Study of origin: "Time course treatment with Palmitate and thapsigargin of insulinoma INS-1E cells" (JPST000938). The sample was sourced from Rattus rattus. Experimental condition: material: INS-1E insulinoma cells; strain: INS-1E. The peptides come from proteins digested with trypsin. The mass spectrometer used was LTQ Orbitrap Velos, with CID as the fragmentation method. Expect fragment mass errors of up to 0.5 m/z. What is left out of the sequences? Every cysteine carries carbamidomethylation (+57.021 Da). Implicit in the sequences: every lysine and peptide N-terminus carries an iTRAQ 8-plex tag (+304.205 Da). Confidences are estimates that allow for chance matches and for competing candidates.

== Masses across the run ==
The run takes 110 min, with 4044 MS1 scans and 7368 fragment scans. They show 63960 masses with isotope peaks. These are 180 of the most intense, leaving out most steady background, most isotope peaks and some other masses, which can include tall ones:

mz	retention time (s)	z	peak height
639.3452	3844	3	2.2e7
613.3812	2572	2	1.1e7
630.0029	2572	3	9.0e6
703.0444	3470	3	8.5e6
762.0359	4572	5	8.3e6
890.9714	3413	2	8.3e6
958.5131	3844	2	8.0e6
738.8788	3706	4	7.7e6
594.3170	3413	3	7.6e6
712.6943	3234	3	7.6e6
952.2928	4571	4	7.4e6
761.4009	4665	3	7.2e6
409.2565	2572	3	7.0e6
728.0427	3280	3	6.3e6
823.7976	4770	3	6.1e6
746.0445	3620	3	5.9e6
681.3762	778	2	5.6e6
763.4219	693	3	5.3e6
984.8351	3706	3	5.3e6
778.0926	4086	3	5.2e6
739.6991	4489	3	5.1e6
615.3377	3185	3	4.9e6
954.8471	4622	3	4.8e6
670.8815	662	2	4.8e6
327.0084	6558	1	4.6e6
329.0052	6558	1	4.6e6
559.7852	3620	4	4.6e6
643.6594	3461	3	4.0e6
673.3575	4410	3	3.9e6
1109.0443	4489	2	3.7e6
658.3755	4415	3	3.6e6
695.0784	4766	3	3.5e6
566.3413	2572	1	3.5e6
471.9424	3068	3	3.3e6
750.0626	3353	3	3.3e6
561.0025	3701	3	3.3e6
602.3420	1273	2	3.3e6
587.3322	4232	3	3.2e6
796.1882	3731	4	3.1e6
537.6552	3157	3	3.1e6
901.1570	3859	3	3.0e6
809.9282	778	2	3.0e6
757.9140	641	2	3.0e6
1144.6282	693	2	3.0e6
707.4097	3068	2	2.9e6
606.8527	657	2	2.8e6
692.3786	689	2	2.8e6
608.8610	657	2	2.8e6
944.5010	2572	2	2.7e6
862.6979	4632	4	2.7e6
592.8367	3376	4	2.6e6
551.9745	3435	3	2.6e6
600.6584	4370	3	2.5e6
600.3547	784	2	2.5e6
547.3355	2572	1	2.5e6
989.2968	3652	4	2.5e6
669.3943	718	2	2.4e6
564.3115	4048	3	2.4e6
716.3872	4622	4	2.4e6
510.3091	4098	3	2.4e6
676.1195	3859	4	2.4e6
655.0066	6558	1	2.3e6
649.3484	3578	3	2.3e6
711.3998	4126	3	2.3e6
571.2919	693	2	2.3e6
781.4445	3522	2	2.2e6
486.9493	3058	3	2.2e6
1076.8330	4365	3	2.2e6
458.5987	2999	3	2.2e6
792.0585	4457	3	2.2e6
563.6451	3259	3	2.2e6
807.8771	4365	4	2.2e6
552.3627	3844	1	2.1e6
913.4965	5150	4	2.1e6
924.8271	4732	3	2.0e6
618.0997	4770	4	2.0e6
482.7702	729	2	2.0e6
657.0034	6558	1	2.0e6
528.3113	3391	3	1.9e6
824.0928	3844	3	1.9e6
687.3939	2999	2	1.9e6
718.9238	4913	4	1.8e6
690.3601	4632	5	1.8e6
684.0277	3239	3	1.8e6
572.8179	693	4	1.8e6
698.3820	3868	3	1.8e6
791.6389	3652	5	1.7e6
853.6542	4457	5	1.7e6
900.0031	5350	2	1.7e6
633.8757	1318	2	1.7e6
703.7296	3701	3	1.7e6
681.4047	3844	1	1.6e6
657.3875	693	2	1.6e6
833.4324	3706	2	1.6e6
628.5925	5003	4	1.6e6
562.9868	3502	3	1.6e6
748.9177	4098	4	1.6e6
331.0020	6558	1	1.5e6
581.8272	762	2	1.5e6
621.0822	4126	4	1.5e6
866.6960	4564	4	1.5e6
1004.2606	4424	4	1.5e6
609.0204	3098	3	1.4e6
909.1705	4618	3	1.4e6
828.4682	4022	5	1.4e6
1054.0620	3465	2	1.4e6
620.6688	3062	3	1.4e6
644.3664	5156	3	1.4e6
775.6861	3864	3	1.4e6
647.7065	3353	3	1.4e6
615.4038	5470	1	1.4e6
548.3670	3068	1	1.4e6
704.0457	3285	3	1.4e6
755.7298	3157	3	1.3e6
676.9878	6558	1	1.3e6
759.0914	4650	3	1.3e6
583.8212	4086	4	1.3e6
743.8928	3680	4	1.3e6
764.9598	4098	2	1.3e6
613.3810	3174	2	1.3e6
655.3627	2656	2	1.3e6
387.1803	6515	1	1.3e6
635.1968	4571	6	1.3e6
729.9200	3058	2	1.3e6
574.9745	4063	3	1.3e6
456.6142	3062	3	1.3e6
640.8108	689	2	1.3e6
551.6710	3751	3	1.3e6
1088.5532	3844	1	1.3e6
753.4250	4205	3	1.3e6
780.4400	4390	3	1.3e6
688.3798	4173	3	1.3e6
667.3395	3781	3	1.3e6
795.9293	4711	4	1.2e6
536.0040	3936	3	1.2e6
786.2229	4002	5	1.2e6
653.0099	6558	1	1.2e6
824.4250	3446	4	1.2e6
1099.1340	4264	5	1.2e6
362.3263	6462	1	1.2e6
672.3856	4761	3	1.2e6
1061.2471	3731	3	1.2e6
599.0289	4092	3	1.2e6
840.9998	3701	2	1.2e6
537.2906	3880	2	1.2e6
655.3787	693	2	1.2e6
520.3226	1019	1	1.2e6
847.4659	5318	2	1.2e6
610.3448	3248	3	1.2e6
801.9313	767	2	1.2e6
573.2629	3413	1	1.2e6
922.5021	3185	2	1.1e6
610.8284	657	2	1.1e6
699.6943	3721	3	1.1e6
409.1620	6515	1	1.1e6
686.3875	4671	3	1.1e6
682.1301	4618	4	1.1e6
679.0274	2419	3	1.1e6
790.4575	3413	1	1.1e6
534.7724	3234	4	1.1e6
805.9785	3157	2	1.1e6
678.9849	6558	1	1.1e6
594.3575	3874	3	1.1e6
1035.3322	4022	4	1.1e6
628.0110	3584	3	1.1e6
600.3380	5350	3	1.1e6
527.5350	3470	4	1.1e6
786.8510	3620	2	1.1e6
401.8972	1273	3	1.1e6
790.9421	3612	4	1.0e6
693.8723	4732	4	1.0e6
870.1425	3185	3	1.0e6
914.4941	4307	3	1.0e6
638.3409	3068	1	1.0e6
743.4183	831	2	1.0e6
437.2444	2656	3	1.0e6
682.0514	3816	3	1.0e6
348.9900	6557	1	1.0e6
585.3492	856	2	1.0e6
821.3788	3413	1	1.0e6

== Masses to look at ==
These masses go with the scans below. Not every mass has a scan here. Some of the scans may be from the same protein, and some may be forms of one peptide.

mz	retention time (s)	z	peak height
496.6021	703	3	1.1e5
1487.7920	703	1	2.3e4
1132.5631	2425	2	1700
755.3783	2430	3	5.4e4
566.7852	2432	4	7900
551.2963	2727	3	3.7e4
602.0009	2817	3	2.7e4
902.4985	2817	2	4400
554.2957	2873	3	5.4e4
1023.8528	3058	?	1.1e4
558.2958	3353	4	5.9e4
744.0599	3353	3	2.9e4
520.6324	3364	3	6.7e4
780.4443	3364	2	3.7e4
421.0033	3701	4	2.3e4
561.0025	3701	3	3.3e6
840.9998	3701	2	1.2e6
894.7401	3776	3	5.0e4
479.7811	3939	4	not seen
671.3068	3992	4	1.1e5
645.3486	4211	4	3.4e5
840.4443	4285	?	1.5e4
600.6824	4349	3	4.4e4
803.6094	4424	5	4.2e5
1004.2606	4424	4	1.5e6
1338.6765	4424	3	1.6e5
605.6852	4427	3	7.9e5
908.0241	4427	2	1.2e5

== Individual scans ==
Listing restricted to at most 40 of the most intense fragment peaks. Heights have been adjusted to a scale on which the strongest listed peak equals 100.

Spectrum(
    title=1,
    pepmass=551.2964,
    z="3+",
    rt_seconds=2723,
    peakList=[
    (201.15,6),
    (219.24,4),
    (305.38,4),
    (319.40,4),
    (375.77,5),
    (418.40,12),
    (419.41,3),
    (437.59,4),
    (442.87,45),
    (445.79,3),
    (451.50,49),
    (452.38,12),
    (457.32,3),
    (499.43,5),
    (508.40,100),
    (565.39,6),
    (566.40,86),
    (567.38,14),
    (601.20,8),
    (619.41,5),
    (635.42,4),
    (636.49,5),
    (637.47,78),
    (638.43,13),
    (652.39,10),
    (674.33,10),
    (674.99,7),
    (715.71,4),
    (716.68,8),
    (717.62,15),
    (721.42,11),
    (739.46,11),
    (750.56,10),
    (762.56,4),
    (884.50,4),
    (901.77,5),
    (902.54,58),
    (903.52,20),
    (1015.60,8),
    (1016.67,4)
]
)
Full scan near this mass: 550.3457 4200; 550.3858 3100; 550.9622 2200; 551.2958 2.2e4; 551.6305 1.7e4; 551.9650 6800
Peak annotations:
* 451.50 = y1 +K
* 566.40 = y2 +D
* 637.47 = y3 +A
* 319.40 = y3++
* 750.56 = y4 +L
* 375.77 = y4++
* 457.32 = y5++ +Y
* 652.39 = b3 +M(ox)EA
* 739.46 = b4 +S
* 902.54 = b5 +Y
* 1015.60 = b6 +L
* 508.40 = b6++
* 619.41 = y3-H2O
* 721.42 = b4-H2O
* 884.50 = b5-H2O
* 442.87 = b5-H2O++
* 499.43 = b6-H2O++
* 567.38 = y2 isotope
* 638.43 = y3 isotope
* 903.52 = b5 isotope
* 1016.67 = b6 isotope
Plausible peptides:
1. M(ox)EASYLADK 99%

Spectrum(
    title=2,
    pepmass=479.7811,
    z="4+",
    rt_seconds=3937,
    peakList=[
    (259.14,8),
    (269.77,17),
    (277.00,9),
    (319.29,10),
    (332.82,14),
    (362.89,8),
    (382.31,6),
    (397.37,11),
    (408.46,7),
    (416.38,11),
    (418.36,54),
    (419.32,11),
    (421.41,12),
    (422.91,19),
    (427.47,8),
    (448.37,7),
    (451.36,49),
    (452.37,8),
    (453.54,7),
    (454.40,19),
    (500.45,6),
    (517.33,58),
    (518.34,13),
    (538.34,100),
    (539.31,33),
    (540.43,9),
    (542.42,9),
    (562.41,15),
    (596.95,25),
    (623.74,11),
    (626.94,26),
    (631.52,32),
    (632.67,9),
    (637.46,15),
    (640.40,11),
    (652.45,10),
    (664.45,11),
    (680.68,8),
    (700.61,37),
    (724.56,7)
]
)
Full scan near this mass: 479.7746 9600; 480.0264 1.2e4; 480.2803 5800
Peak annotations:
* 451.36 = y1 +K
* 538.34 = y2 +S
* 269.77 = y2++
* 637.46 = y3 +V
* 319.29 = y3++
* 362.89 = y4++ +S
* 562.41 = y8++
* 626.94 = y9++ +E
* 700.61 = y10++ +F
* 418.36 = b1 +I
* 517.33 = b2 +V
* 664.45 = b3 +F
* 596.95 = b8++
* 640.40 = b9++ +S
* 631.52 = b9-H2O++
* 419.32 = b1 isotope
* 452.37 = y1 isotope
* 518.34 = b2 isotope
* 539.31 = y2 isotope
Plausible peptides:
1. IVFEDGNISVSK 90%

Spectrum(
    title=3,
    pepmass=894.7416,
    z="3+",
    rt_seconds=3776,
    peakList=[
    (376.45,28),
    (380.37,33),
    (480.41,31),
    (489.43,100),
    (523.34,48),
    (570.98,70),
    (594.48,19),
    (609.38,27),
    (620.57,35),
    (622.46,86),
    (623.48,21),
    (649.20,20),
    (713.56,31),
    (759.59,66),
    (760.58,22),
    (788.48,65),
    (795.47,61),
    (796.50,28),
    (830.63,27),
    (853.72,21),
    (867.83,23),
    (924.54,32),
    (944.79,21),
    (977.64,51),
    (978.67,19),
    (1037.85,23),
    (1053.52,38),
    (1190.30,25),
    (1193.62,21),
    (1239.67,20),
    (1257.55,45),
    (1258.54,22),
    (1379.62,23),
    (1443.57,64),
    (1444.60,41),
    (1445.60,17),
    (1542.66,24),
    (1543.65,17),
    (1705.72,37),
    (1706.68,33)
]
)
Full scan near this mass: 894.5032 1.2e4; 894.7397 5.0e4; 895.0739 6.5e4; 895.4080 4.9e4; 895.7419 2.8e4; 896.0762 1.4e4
Peak annotations:
* 609.38 = y5
* 795.47 = y7 +GE
* 924.54 = y8 +E
* 1053.52 = y9 +E
* 1257.55 = y11 +GM(ox)
* 1443.57 = y13 +GE
* 1542.66 = y14 +V
* 1705.72 = y15 +Y
* 853.72 = y15++
* 376.45 = b1 +A
* 523.34 = b2 +F
* 622.46 = b3 +V
* 759.59 = b4 +H
* 380.37 = b4++
* 977.64 = b5 +W(diox)
* 489.43 = b5++
* 570.98 = b6++ +Y
* 1239.67 = b7 +V
* 620.57 = b7++
* 649.20 = b8++ +G
* 713.56 = b9++ +E
* 944.79 = b13++
* 1037.85 = b15++ +GE
* 594.48 = a3
* 623.48 = b3 isotope
* 760.58 = b4 isotope
* 796.50 = y7 isotope
* 978.67 = b5 isotope
* 1258.54 = y11 isotope
* 1444.60 = y13 isotope
* 1543.65 = y14 isotope
* 1706.68 = y15 isotope
Plausible peptides:
1. AFVHW(diox)YVGEGM(ox)EEGEFSEAR 90%

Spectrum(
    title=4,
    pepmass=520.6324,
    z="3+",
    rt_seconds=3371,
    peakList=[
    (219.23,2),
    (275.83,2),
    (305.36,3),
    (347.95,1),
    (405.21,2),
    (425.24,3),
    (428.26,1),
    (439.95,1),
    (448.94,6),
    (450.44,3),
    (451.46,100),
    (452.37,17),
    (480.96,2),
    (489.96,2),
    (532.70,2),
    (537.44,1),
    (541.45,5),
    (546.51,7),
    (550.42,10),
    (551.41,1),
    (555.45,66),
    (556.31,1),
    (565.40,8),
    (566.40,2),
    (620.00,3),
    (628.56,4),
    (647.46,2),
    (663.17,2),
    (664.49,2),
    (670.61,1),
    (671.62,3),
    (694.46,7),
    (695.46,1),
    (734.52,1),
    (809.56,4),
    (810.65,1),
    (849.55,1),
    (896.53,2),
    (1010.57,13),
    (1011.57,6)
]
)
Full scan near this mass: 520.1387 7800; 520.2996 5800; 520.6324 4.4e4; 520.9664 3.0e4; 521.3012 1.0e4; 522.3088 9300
Peak annotations:
* 451.46 = y1 +K
* 550.42 = y2 +V
* 275.83 = y2++
* 664.49 = y3 +N
* 565.40 = b2 +FL
* 694.46 = b3 +E
* 809.56 = b4 +D
* 896.53 = b5 +S
* 448.94 = b5++
* 1010.57 = b6 +N
* 647.46 = y3-NH3
* 551.41 = y2 isotope
* 566.40 = b2 isotope
* 695.46 = b3 isotope
* 810.65 = b4 isotope
* 1011.57 = b6 isotope
Plausible peptides:
1. FLEDSNVK 99%

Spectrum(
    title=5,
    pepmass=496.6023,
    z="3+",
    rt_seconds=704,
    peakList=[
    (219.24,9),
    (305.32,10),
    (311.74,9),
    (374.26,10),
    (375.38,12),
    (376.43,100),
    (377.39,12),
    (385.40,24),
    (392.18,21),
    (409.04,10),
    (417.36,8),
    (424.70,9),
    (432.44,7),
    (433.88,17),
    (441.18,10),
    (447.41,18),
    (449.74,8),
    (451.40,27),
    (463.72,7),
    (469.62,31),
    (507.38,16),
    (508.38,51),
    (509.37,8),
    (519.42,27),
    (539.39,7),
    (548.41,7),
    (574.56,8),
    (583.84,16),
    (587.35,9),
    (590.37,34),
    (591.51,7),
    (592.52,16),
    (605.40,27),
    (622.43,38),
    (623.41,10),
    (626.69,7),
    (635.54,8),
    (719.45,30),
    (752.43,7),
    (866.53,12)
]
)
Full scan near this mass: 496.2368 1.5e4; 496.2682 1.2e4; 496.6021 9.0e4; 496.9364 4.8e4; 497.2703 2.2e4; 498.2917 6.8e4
Peak annotations:
* 451.40 = y1 +K
* 508.38 = y2 +G
* 622.43 = y3 +N
* 311.74 = y3++
* 385.40 = y4++ +M(ox)
* 449.74 = y5++ +E
* 507.38 = y6++ +D
* 376.43 = b1 +A
* 590.37 = b3 +VD
* 719.45 = b4 +E
* 866.53 = b5 +M(ox)
* 433.88 = b5++
* 519.42 = b7++ +NG
* 605.40 = y3-NH3
* 752.43 = y4-NH3
* 447.41 = a2
* 377.39 = b1 isotope
* 509.37 = y2 isotope
* 591.51 = b3 isotope
* 623.41 = y3 isotope
Plausible peptides:
1. AVDEM(ox)NGK 99%

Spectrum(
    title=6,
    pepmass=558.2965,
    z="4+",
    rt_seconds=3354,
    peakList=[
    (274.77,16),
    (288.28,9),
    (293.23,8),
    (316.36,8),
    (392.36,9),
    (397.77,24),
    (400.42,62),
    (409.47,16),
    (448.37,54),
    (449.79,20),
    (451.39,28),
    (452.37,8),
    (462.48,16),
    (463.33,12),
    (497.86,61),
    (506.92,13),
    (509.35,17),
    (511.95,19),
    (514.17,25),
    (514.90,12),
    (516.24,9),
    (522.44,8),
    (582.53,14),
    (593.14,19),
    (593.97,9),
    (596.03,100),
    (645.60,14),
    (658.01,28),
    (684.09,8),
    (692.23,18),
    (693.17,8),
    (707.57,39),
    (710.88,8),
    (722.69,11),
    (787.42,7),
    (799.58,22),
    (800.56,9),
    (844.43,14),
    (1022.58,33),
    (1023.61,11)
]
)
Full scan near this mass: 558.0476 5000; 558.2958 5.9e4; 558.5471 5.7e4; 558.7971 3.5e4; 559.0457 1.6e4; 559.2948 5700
Peak annotations:
* 451.39 = y1 +K
* 274.77 = y2++ +P
* 316.36 = y3++ +T(-h2o)
* 799.58 = y5 +PA
* 400.42 = y5++
* 596.03 = y8++ +YEV
* 645.60 = y9++ +V
* 722.69 = y11++ +GP
* 509.35 = b2 +GM(ox)
* 787.42 = b4 +YD
* 844.43 = b5 +G
* 1022.58 = b7-H2O
* 511.95 = b7-H2O++
* 658.01 = b9-H2O++
* 707.57 = b10-H2O++
* 452.37 = y1 isotope
* 1023.61 = b7-H2O isotope
Plausible peptides:
1. GM(ox)YDGPVYEVPAT(-h2o)PK 85%

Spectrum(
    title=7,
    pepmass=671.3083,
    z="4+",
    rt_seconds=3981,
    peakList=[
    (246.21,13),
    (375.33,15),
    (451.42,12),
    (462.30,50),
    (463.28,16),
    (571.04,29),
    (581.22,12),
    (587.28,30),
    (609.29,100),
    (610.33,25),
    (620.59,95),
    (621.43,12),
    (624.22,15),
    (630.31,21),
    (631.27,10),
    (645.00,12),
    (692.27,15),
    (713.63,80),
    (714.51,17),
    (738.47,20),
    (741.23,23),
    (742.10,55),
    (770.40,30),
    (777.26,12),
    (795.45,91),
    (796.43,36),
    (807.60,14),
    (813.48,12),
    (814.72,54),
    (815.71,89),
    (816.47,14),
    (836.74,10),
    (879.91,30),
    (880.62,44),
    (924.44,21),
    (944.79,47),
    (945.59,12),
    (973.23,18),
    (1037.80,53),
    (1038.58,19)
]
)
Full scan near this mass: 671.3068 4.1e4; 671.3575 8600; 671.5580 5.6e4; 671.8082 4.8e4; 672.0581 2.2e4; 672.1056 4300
The same neutral mass as scan 3, in a different charge state, but 3 min later. Recurring here: scan 3's b6++, b7++, b9++, b13++, b15++, y5, y7 and y8.
Peak annotations:
* 246.21 = y2 +AR
* 375.33 = y3 +E
* 462.30 = y4 +S
* 609.29 = y5 +F
* 738.47 = y6 +E
* 795.45 = y7 +G
* 924.44 = y8 +E
* 571.04 = b6++
* 620.59 = b7++ +V
* 713.63 = b9++ +GE
* 742.10 = b10++ +G
* 815.71 = b11++ +M(ox)
* 879.91 = b12++ +E
* 944.79 = b13++ +E
* 973.23 = b14++ +G
* 1037.80 = b15++ +E
* 463.28 = y4 isotope
* 610.33 = y5 isotope
* 796.43 = y7 isotope
Plausible peptides:
1. AFVHW(diox)YVGEGM(ox)EEGEFSEAR 80%

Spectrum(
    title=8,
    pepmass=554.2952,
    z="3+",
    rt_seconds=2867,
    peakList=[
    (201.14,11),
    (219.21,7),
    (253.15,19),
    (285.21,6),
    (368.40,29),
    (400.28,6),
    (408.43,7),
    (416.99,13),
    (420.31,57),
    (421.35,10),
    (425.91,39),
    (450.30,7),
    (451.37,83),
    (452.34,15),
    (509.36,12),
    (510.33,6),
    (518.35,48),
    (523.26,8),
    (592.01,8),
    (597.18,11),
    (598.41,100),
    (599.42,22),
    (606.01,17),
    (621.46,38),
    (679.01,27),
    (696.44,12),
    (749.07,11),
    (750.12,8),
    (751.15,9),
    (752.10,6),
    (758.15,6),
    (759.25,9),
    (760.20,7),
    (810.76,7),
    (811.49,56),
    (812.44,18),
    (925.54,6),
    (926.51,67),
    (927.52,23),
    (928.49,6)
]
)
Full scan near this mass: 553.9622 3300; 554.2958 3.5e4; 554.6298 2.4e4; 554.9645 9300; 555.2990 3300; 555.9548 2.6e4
Peak annotations:
* 451.37 = y1 +K
* 598.41 = y2 +F
* 368.40 = y3++ +H
* 425.91 = y4++ +D
* 621.46 = y7++ +LYD
* 420.31 = b1 +D
* 696.44 = b3 +LY
* 811.49 = b4 +D
* 926.51 = b5 +D
* 606.01 = b7++ +HF
* 416.99 = y4-H2O++
* 523.26 = b6-H2O++
* 421.35 = b1 isotope
* 452.34 = y1 isotope
* 599.42 = y2 isotope
* 812.44 = b4 isotope
* 927.52 = b5 isotope
Plausible peptides:
1. DLYDDHFK 99%

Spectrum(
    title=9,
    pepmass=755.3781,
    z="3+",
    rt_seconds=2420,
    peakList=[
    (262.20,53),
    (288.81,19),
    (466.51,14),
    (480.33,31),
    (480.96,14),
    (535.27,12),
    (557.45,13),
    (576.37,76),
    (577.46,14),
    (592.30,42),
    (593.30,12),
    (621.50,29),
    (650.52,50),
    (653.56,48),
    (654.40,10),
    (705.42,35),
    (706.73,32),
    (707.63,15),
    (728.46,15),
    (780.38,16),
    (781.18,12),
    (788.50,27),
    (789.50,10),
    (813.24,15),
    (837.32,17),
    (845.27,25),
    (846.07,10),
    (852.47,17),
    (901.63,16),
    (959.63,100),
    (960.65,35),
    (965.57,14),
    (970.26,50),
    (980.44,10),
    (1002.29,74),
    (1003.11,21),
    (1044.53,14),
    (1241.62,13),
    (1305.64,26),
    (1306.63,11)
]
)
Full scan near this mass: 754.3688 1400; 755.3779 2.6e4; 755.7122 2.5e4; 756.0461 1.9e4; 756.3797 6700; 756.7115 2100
Peak annotations:
* 262.20 = y2 +SR
* 535.27 = y5 +GTD
* 592.30 = y6 +G
* 705.42 = y7 +L
* 852.47 = y8 +M(ox)
* 965.57 = y9 +L
* 1305.64 = y13
* 653.56 = y13++
* 845.27 = y17++
* 288.81 = b2++ +RD
* 959.63 = b6
* 480.33 = b6++
* 557.45 = b8++ +PG
* 650.52 = b10++ +GE
* 706.73 = b11++ +L
* 780.38 = b12++ +M(ox)
* 837.32 = b13++ +L
* 1002.29 = b17++
* 576.37 = b2 or y11++
* 593.30 = y6 isotope
* 960.65 = b6 isotope
* 1306.63 = y13 isotope
Plausible peptides:
1. RDPTGQPGGELM(ox)LGGTDSR 99%

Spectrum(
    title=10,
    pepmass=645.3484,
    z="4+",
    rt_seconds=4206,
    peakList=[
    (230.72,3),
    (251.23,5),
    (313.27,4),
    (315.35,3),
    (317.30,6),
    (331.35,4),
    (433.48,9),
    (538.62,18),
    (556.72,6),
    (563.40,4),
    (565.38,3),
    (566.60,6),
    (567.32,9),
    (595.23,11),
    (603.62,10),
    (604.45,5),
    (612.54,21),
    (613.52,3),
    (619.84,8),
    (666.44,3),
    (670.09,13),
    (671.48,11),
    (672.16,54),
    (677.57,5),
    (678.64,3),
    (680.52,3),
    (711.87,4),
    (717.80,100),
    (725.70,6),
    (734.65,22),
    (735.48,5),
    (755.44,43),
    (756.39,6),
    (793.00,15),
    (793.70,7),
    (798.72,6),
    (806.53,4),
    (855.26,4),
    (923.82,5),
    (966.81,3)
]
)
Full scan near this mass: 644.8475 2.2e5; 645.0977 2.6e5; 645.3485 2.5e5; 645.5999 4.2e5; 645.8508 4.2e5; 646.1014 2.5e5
Peak annotations: none
Plausible peptides: unknown

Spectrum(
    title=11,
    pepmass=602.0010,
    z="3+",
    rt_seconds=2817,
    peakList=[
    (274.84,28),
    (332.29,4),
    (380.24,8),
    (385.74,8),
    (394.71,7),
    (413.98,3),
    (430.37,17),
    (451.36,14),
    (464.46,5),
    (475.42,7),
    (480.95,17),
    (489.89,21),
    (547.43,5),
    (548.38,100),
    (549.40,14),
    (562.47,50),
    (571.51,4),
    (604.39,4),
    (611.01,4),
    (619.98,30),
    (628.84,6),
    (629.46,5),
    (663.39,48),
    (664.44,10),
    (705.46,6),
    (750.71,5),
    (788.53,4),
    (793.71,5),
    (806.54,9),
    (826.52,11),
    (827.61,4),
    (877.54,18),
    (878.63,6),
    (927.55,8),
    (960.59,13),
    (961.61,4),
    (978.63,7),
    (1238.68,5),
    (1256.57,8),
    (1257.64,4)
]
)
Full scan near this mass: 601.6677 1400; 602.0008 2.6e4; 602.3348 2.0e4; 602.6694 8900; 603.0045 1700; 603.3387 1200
Peak annotations:
* 451.36 = y1 +K
* 548.38 = y2 +P
* 274.84 = y2++
* 663.39 = y3 +D
* 332.29 = y3++
* 826.52 = y4 +Y
* 413.98 = y4++
* 927.55 = y5 +T
* 464.46 = y5++
* 475.42 = b2 +GL
* 604.39 = b3 +E
* 705.46 = b4 +T
* 806.54 = b5 +T
* 877.54 = b6 +A
* 978.63 = b7 +T
* 489.89 = b7++
* 571.51 = b8++ +Y
* 1256.57 = b9 +D
* 628.84 = b9++
* 788.53 = b5-H2O
* 394.71 = b5-H2O++
* 430.37 = b6-H2O++
* 960.59 = b7-H2O
* 480.95 = b7-H2O++
* 562.47 = b8-H2O++
* 1238.68 = b9-H2O
* 619.98 = b9-H2O++
* 549.40 = y2 isotope
* 664.44 = y3 isotope
* 827.61 = y4 isotope
* 878.63 = b6 isotope
* 961.61 = b7-H2O isotope
* 1257.64 = b9 isotope
Plausible peptides:
1. GLETTATYDPK 99%

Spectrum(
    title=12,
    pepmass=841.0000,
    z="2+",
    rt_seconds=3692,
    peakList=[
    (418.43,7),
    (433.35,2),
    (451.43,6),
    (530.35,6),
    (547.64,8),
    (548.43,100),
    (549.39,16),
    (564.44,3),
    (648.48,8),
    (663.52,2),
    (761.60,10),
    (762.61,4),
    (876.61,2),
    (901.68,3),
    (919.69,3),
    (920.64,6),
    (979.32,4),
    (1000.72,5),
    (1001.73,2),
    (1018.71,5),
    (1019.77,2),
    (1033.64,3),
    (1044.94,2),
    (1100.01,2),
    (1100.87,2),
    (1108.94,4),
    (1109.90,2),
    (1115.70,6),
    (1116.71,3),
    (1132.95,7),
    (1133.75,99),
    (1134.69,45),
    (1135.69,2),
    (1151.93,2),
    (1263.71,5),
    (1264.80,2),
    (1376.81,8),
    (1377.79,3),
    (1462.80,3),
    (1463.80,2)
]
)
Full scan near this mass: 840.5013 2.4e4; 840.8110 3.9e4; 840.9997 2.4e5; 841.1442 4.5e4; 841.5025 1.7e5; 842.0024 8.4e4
Peak annotations:
* 451.43 = y1 +K
* 548.43 = y2 +P
* 663.52 = y3 +D
* 762.61 = y4 +V
* 920.64 = y6 +GT
* 1033.64 = y7 +L
* 1263.71 = y9 +TE
* 418.43 = b1 +L
* 648.48 = b3 +TE
* 761.60 = b4 +L
* 919.69 = b6 +GT
* 1018.71 = b7 +V
* 1133.75 = b8 +D
* 433.35 = y1-H2O
* 901.68 = b6-H2O
* 1000.72 = b7-H2O
* 1115.70 = b8-H2O
* 549.39 = y2 isotope
* 1019.77 = b7 isotope
* 1134.69 = b8 isotope
* 1264.80 = y9 isotope
Plausible peptides:
1. LTELGTVDPK 99%

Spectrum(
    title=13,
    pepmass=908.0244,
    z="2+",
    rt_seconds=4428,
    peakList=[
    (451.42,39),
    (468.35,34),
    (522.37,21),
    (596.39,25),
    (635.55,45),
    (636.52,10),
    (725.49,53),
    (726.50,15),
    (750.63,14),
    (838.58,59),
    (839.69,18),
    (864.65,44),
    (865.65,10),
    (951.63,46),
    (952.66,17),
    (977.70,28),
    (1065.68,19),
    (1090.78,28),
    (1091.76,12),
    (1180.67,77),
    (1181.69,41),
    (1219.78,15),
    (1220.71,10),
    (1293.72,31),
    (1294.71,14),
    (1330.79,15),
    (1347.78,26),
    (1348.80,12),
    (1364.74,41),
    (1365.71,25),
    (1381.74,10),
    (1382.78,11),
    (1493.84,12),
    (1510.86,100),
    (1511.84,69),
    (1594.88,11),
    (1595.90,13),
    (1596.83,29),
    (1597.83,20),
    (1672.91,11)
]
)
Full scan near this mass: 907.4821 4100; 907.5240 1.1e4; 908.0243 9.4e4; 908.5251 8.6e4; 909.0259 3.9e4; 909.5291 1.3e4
Peak annotations:
* 451.42 = y1 +K
* 522.37 = y2 +A
* 635.55 = y3 +I
* 750.63 = y4 +D
* 864.65 = y5 +N
* 977.70 = y6 +I
* 1090.78 = y7 +L
* 1219.78 = y8 +E
* 468.35 = b1 +Y
* 596.39 = b2 +Q
* 725.49 = b3 +E
* 838.58 = b4 +L
* 951.63 = b5 +I
* 1065.68 = b6 +N
* 1180.67 = b7 +D
* 1293.72 = b8 +I
* 1364.74 = b9 +A
* 1330.79 = y9-NH3
* 1347.78 = y9 or b9-NH3
* 636.52 = y3 isotope
* 726.50 = b3 isotope
* 839.69 = b4 isotope
* 865.65 = y5 isotope
* 952.66 = b5 isotope
* 1091.76 = y7 isotope
* 1181.69 = b7 isotope
* 1220.71 = y8 isotope
* 1294.71 = b8 isotope
* 1365.71 = b9 isotope
Plausible peptides:
1. YQELINDIAK 99%

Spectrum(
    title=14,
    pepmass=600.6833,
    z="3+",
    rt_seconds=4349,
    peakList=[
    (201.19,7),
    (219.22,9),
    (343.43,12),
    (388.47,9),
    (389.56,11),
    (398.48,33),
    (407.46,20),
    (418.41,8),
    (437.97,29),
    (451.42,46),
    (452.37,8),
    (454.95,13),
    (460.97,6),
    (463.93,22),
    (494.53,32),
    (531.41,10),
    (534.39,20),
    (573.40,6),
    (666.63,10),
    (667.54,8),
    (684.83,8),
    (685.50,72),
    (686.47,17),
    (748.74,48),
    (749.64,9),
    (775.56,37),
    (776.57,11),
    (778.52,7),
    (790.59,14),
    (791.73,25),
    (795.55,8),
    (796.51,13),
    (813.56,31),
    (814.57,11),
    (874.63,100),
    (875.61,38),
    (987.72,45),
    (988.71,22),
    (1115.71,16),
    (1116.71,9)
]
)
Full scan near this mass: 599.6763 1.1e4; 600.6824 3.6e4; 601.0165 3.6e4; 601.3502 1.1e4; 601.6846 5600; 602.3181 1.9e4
Peak annotations:
* 451.42 = y1 +K
* 685.50 = y3 +SM(ox)
* 343.43 = y3++
* 813.56 = y4 +Q
* 407.46 = y4++
* 463.93 = y5++ +I
* 418.41 = b1 +L
* 531.41 = b2 +L
* 775.56 = b4 +DE
* 388.47 = b4++
* 874.63 = b5 +V
* 437.97 = b5++
* 987.72 = b6 +I
* 494.53 = b6++
* 1115.71 = b7 +Q
* 795.55 = y4-H2O
* 796.51 = y4-NH3
* 454.95 = y5-H2O++
* 666.63 = b9-H2O++
* 452.37 = y1 isotope
* 686.47 = y3 isotope
* 776.57 = b4 isotope
* 814.57 = y4 isotope
* 875.61 = b5 isotope
* 988.71 = b6 isotope
* 1116.71 = b7 isotope
Plausible peptides:
1. LLDEVIQSM(ox)K 99%

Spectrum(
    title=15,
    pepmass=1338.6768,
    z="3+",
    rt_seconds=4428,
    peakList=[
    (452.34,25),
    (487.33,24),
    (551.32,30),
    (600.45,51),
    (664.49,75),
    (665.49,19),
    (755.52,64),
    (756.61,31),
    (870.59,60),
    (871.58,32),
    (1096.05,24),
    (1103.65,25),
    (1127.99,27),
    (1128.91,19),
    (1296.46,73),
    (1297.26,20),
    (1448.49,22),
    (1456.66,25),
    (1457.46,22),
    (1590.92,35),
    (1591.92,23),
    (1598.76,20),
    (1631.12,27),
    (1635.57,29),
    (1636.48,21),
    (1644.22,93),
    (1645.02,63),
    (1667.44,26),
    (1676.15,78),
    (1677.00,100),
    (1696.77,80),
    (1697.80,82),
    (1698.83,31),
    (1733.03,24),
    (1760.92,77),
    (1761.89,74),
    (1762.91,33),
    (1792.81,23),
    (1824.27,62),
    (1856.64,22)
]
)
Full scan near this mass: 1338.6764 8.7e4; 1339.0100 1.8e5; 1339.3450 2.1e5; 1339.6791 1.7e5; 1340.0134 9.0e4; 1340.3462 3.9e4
Peak annotations:
* 755.52 = y6
* 870.59 = y7 +D
* 1760.92 = y16
* 1456.66 = y23++
* 1598.76 = y26++ +GID
* 1676.15 = y28++ +PG
* 452.34 = b1 +M(ox)
* 551.32 = b2 +V
* 664.49 = b3 +I
* 1103.65 = b8
* 1127.99 = b15++
* 1677.00 = b13-NH3
* 665.49 = b3 isotope
* 756.61 = y6 isotope
* 871.58 = y7 isotope
* 1761.89 = y16 isotope
Plausible peptides:
1. M(ox)VIPGGIDVNTYLQKPSQGM(ox)TSADDFFQGTR 90%

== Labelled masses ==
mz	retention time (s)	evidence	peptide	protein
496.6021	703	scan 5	AVDEM(ox)NGK	Pabpc1
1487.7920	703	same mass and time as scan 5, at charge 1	AVDEM(ox)NGK	Pabpc1
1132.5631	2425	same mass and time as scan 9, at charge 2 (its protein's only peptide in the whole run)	RDPTGQPGGELM(ox)LGGTDSR	Ctsd (rests on one peptide)
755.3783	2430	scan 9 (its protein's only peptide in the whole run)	RDPTGQPGGELM(ox)LGGTDSR	Ctsd (rests on one peptide)
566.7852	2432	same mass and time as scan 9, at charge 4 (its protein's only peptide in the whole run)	RDPTGQPGGELM(ox)LGGTDSR	Ctsd (rests on one peptide)
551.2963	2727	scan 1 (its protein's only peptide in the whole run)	M(ox)EASYLADK	Gcc1 (rests on one peptide)
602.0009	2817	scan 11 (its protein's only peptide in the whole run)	GLETTATYDPK	Acox1 (rests on one peptide)
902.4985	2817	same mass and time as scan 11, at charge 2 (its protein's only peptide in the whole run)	GLETTATYDPK	Acox1 (rests on one peptide)
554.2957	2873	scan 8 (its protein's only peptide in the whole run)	DLYDDHFK	Hectd1 (rests on one peptide)
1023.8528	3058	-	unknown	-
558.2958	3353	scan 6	GM(ox)YDGPVYEVPAT(-h2o)PK	Crmp1
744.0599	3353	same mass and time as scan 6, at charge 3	GM(ox)YDGPVYEVPAT(-h2o)PK	Crmp1
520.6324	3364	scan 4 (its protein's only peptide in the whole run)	FLEDSNVK	Clmn (rests on one peptide)
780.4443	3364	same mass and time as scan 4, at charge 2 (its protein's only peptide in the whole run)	FLEDSNVK	Clmn (rests on one peptide)
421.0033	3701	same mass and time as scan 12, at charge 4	LTELGTVDPK	Iqgap1
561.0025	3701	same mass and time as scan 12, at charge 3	LTELGTVDPK	Iqgap1
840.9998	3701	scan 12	LTELGTVDPK	Iqgap1
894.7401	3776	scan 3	AFVHW(diox)YVGEGM(ox)EEGEFSEAR	Tuba1a (or a close relative)
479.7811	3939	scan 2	IVFEDGNISVSK	Crmp1
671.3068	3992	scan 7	AFVHW(diox)YVGEGM(ox)EEGEFSEAR (uncertain)	Tuba1a (or a close relative), if the peptide is right
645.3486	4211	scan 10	unknown	-
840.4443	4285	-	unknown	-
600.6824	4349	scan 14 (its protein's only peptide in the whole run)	LLDEVIQSM(ox)K	Exosc8 (rests on one peptide)
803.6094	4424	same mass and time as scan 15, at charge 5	M(ox)VIPGGIDVNTYLQKPSQGM(ox)TSADDFFQGTR	Crmp1
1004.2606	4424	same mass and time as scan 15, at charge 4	M(ox)VIPGGIDVNTYLQKPSQGM(ox)TSADDFFQGTR	Crmp1
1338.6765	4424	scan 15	M(ox)VIPGGIDVNTYLQKPSQGM(ox)TSADDFFQGTR	Crmp1
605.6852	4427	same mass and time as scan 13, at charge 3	YQELINDIAK	Iqgap1
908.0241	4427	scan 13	YQELINDIAK	Iqgap1

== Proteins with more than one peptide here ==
- Scans 2, 6 and 15: 3 peptides of Dihydropyrimidinase-related protein 1 (Crmp1, Q62950, Rattus norvegicus). These scans cover residues 64-94, 452-463 and 497-511 of its 572 residues.
- Scans 12 and 13: 2 peptides of IQ motif containing GTPase activating protein 1 (Iqgap1, A0A8I6AJK7, Rattus norvegicus). These scans cover residues 1585-1594 and 1597-1606 of its 1776 residues.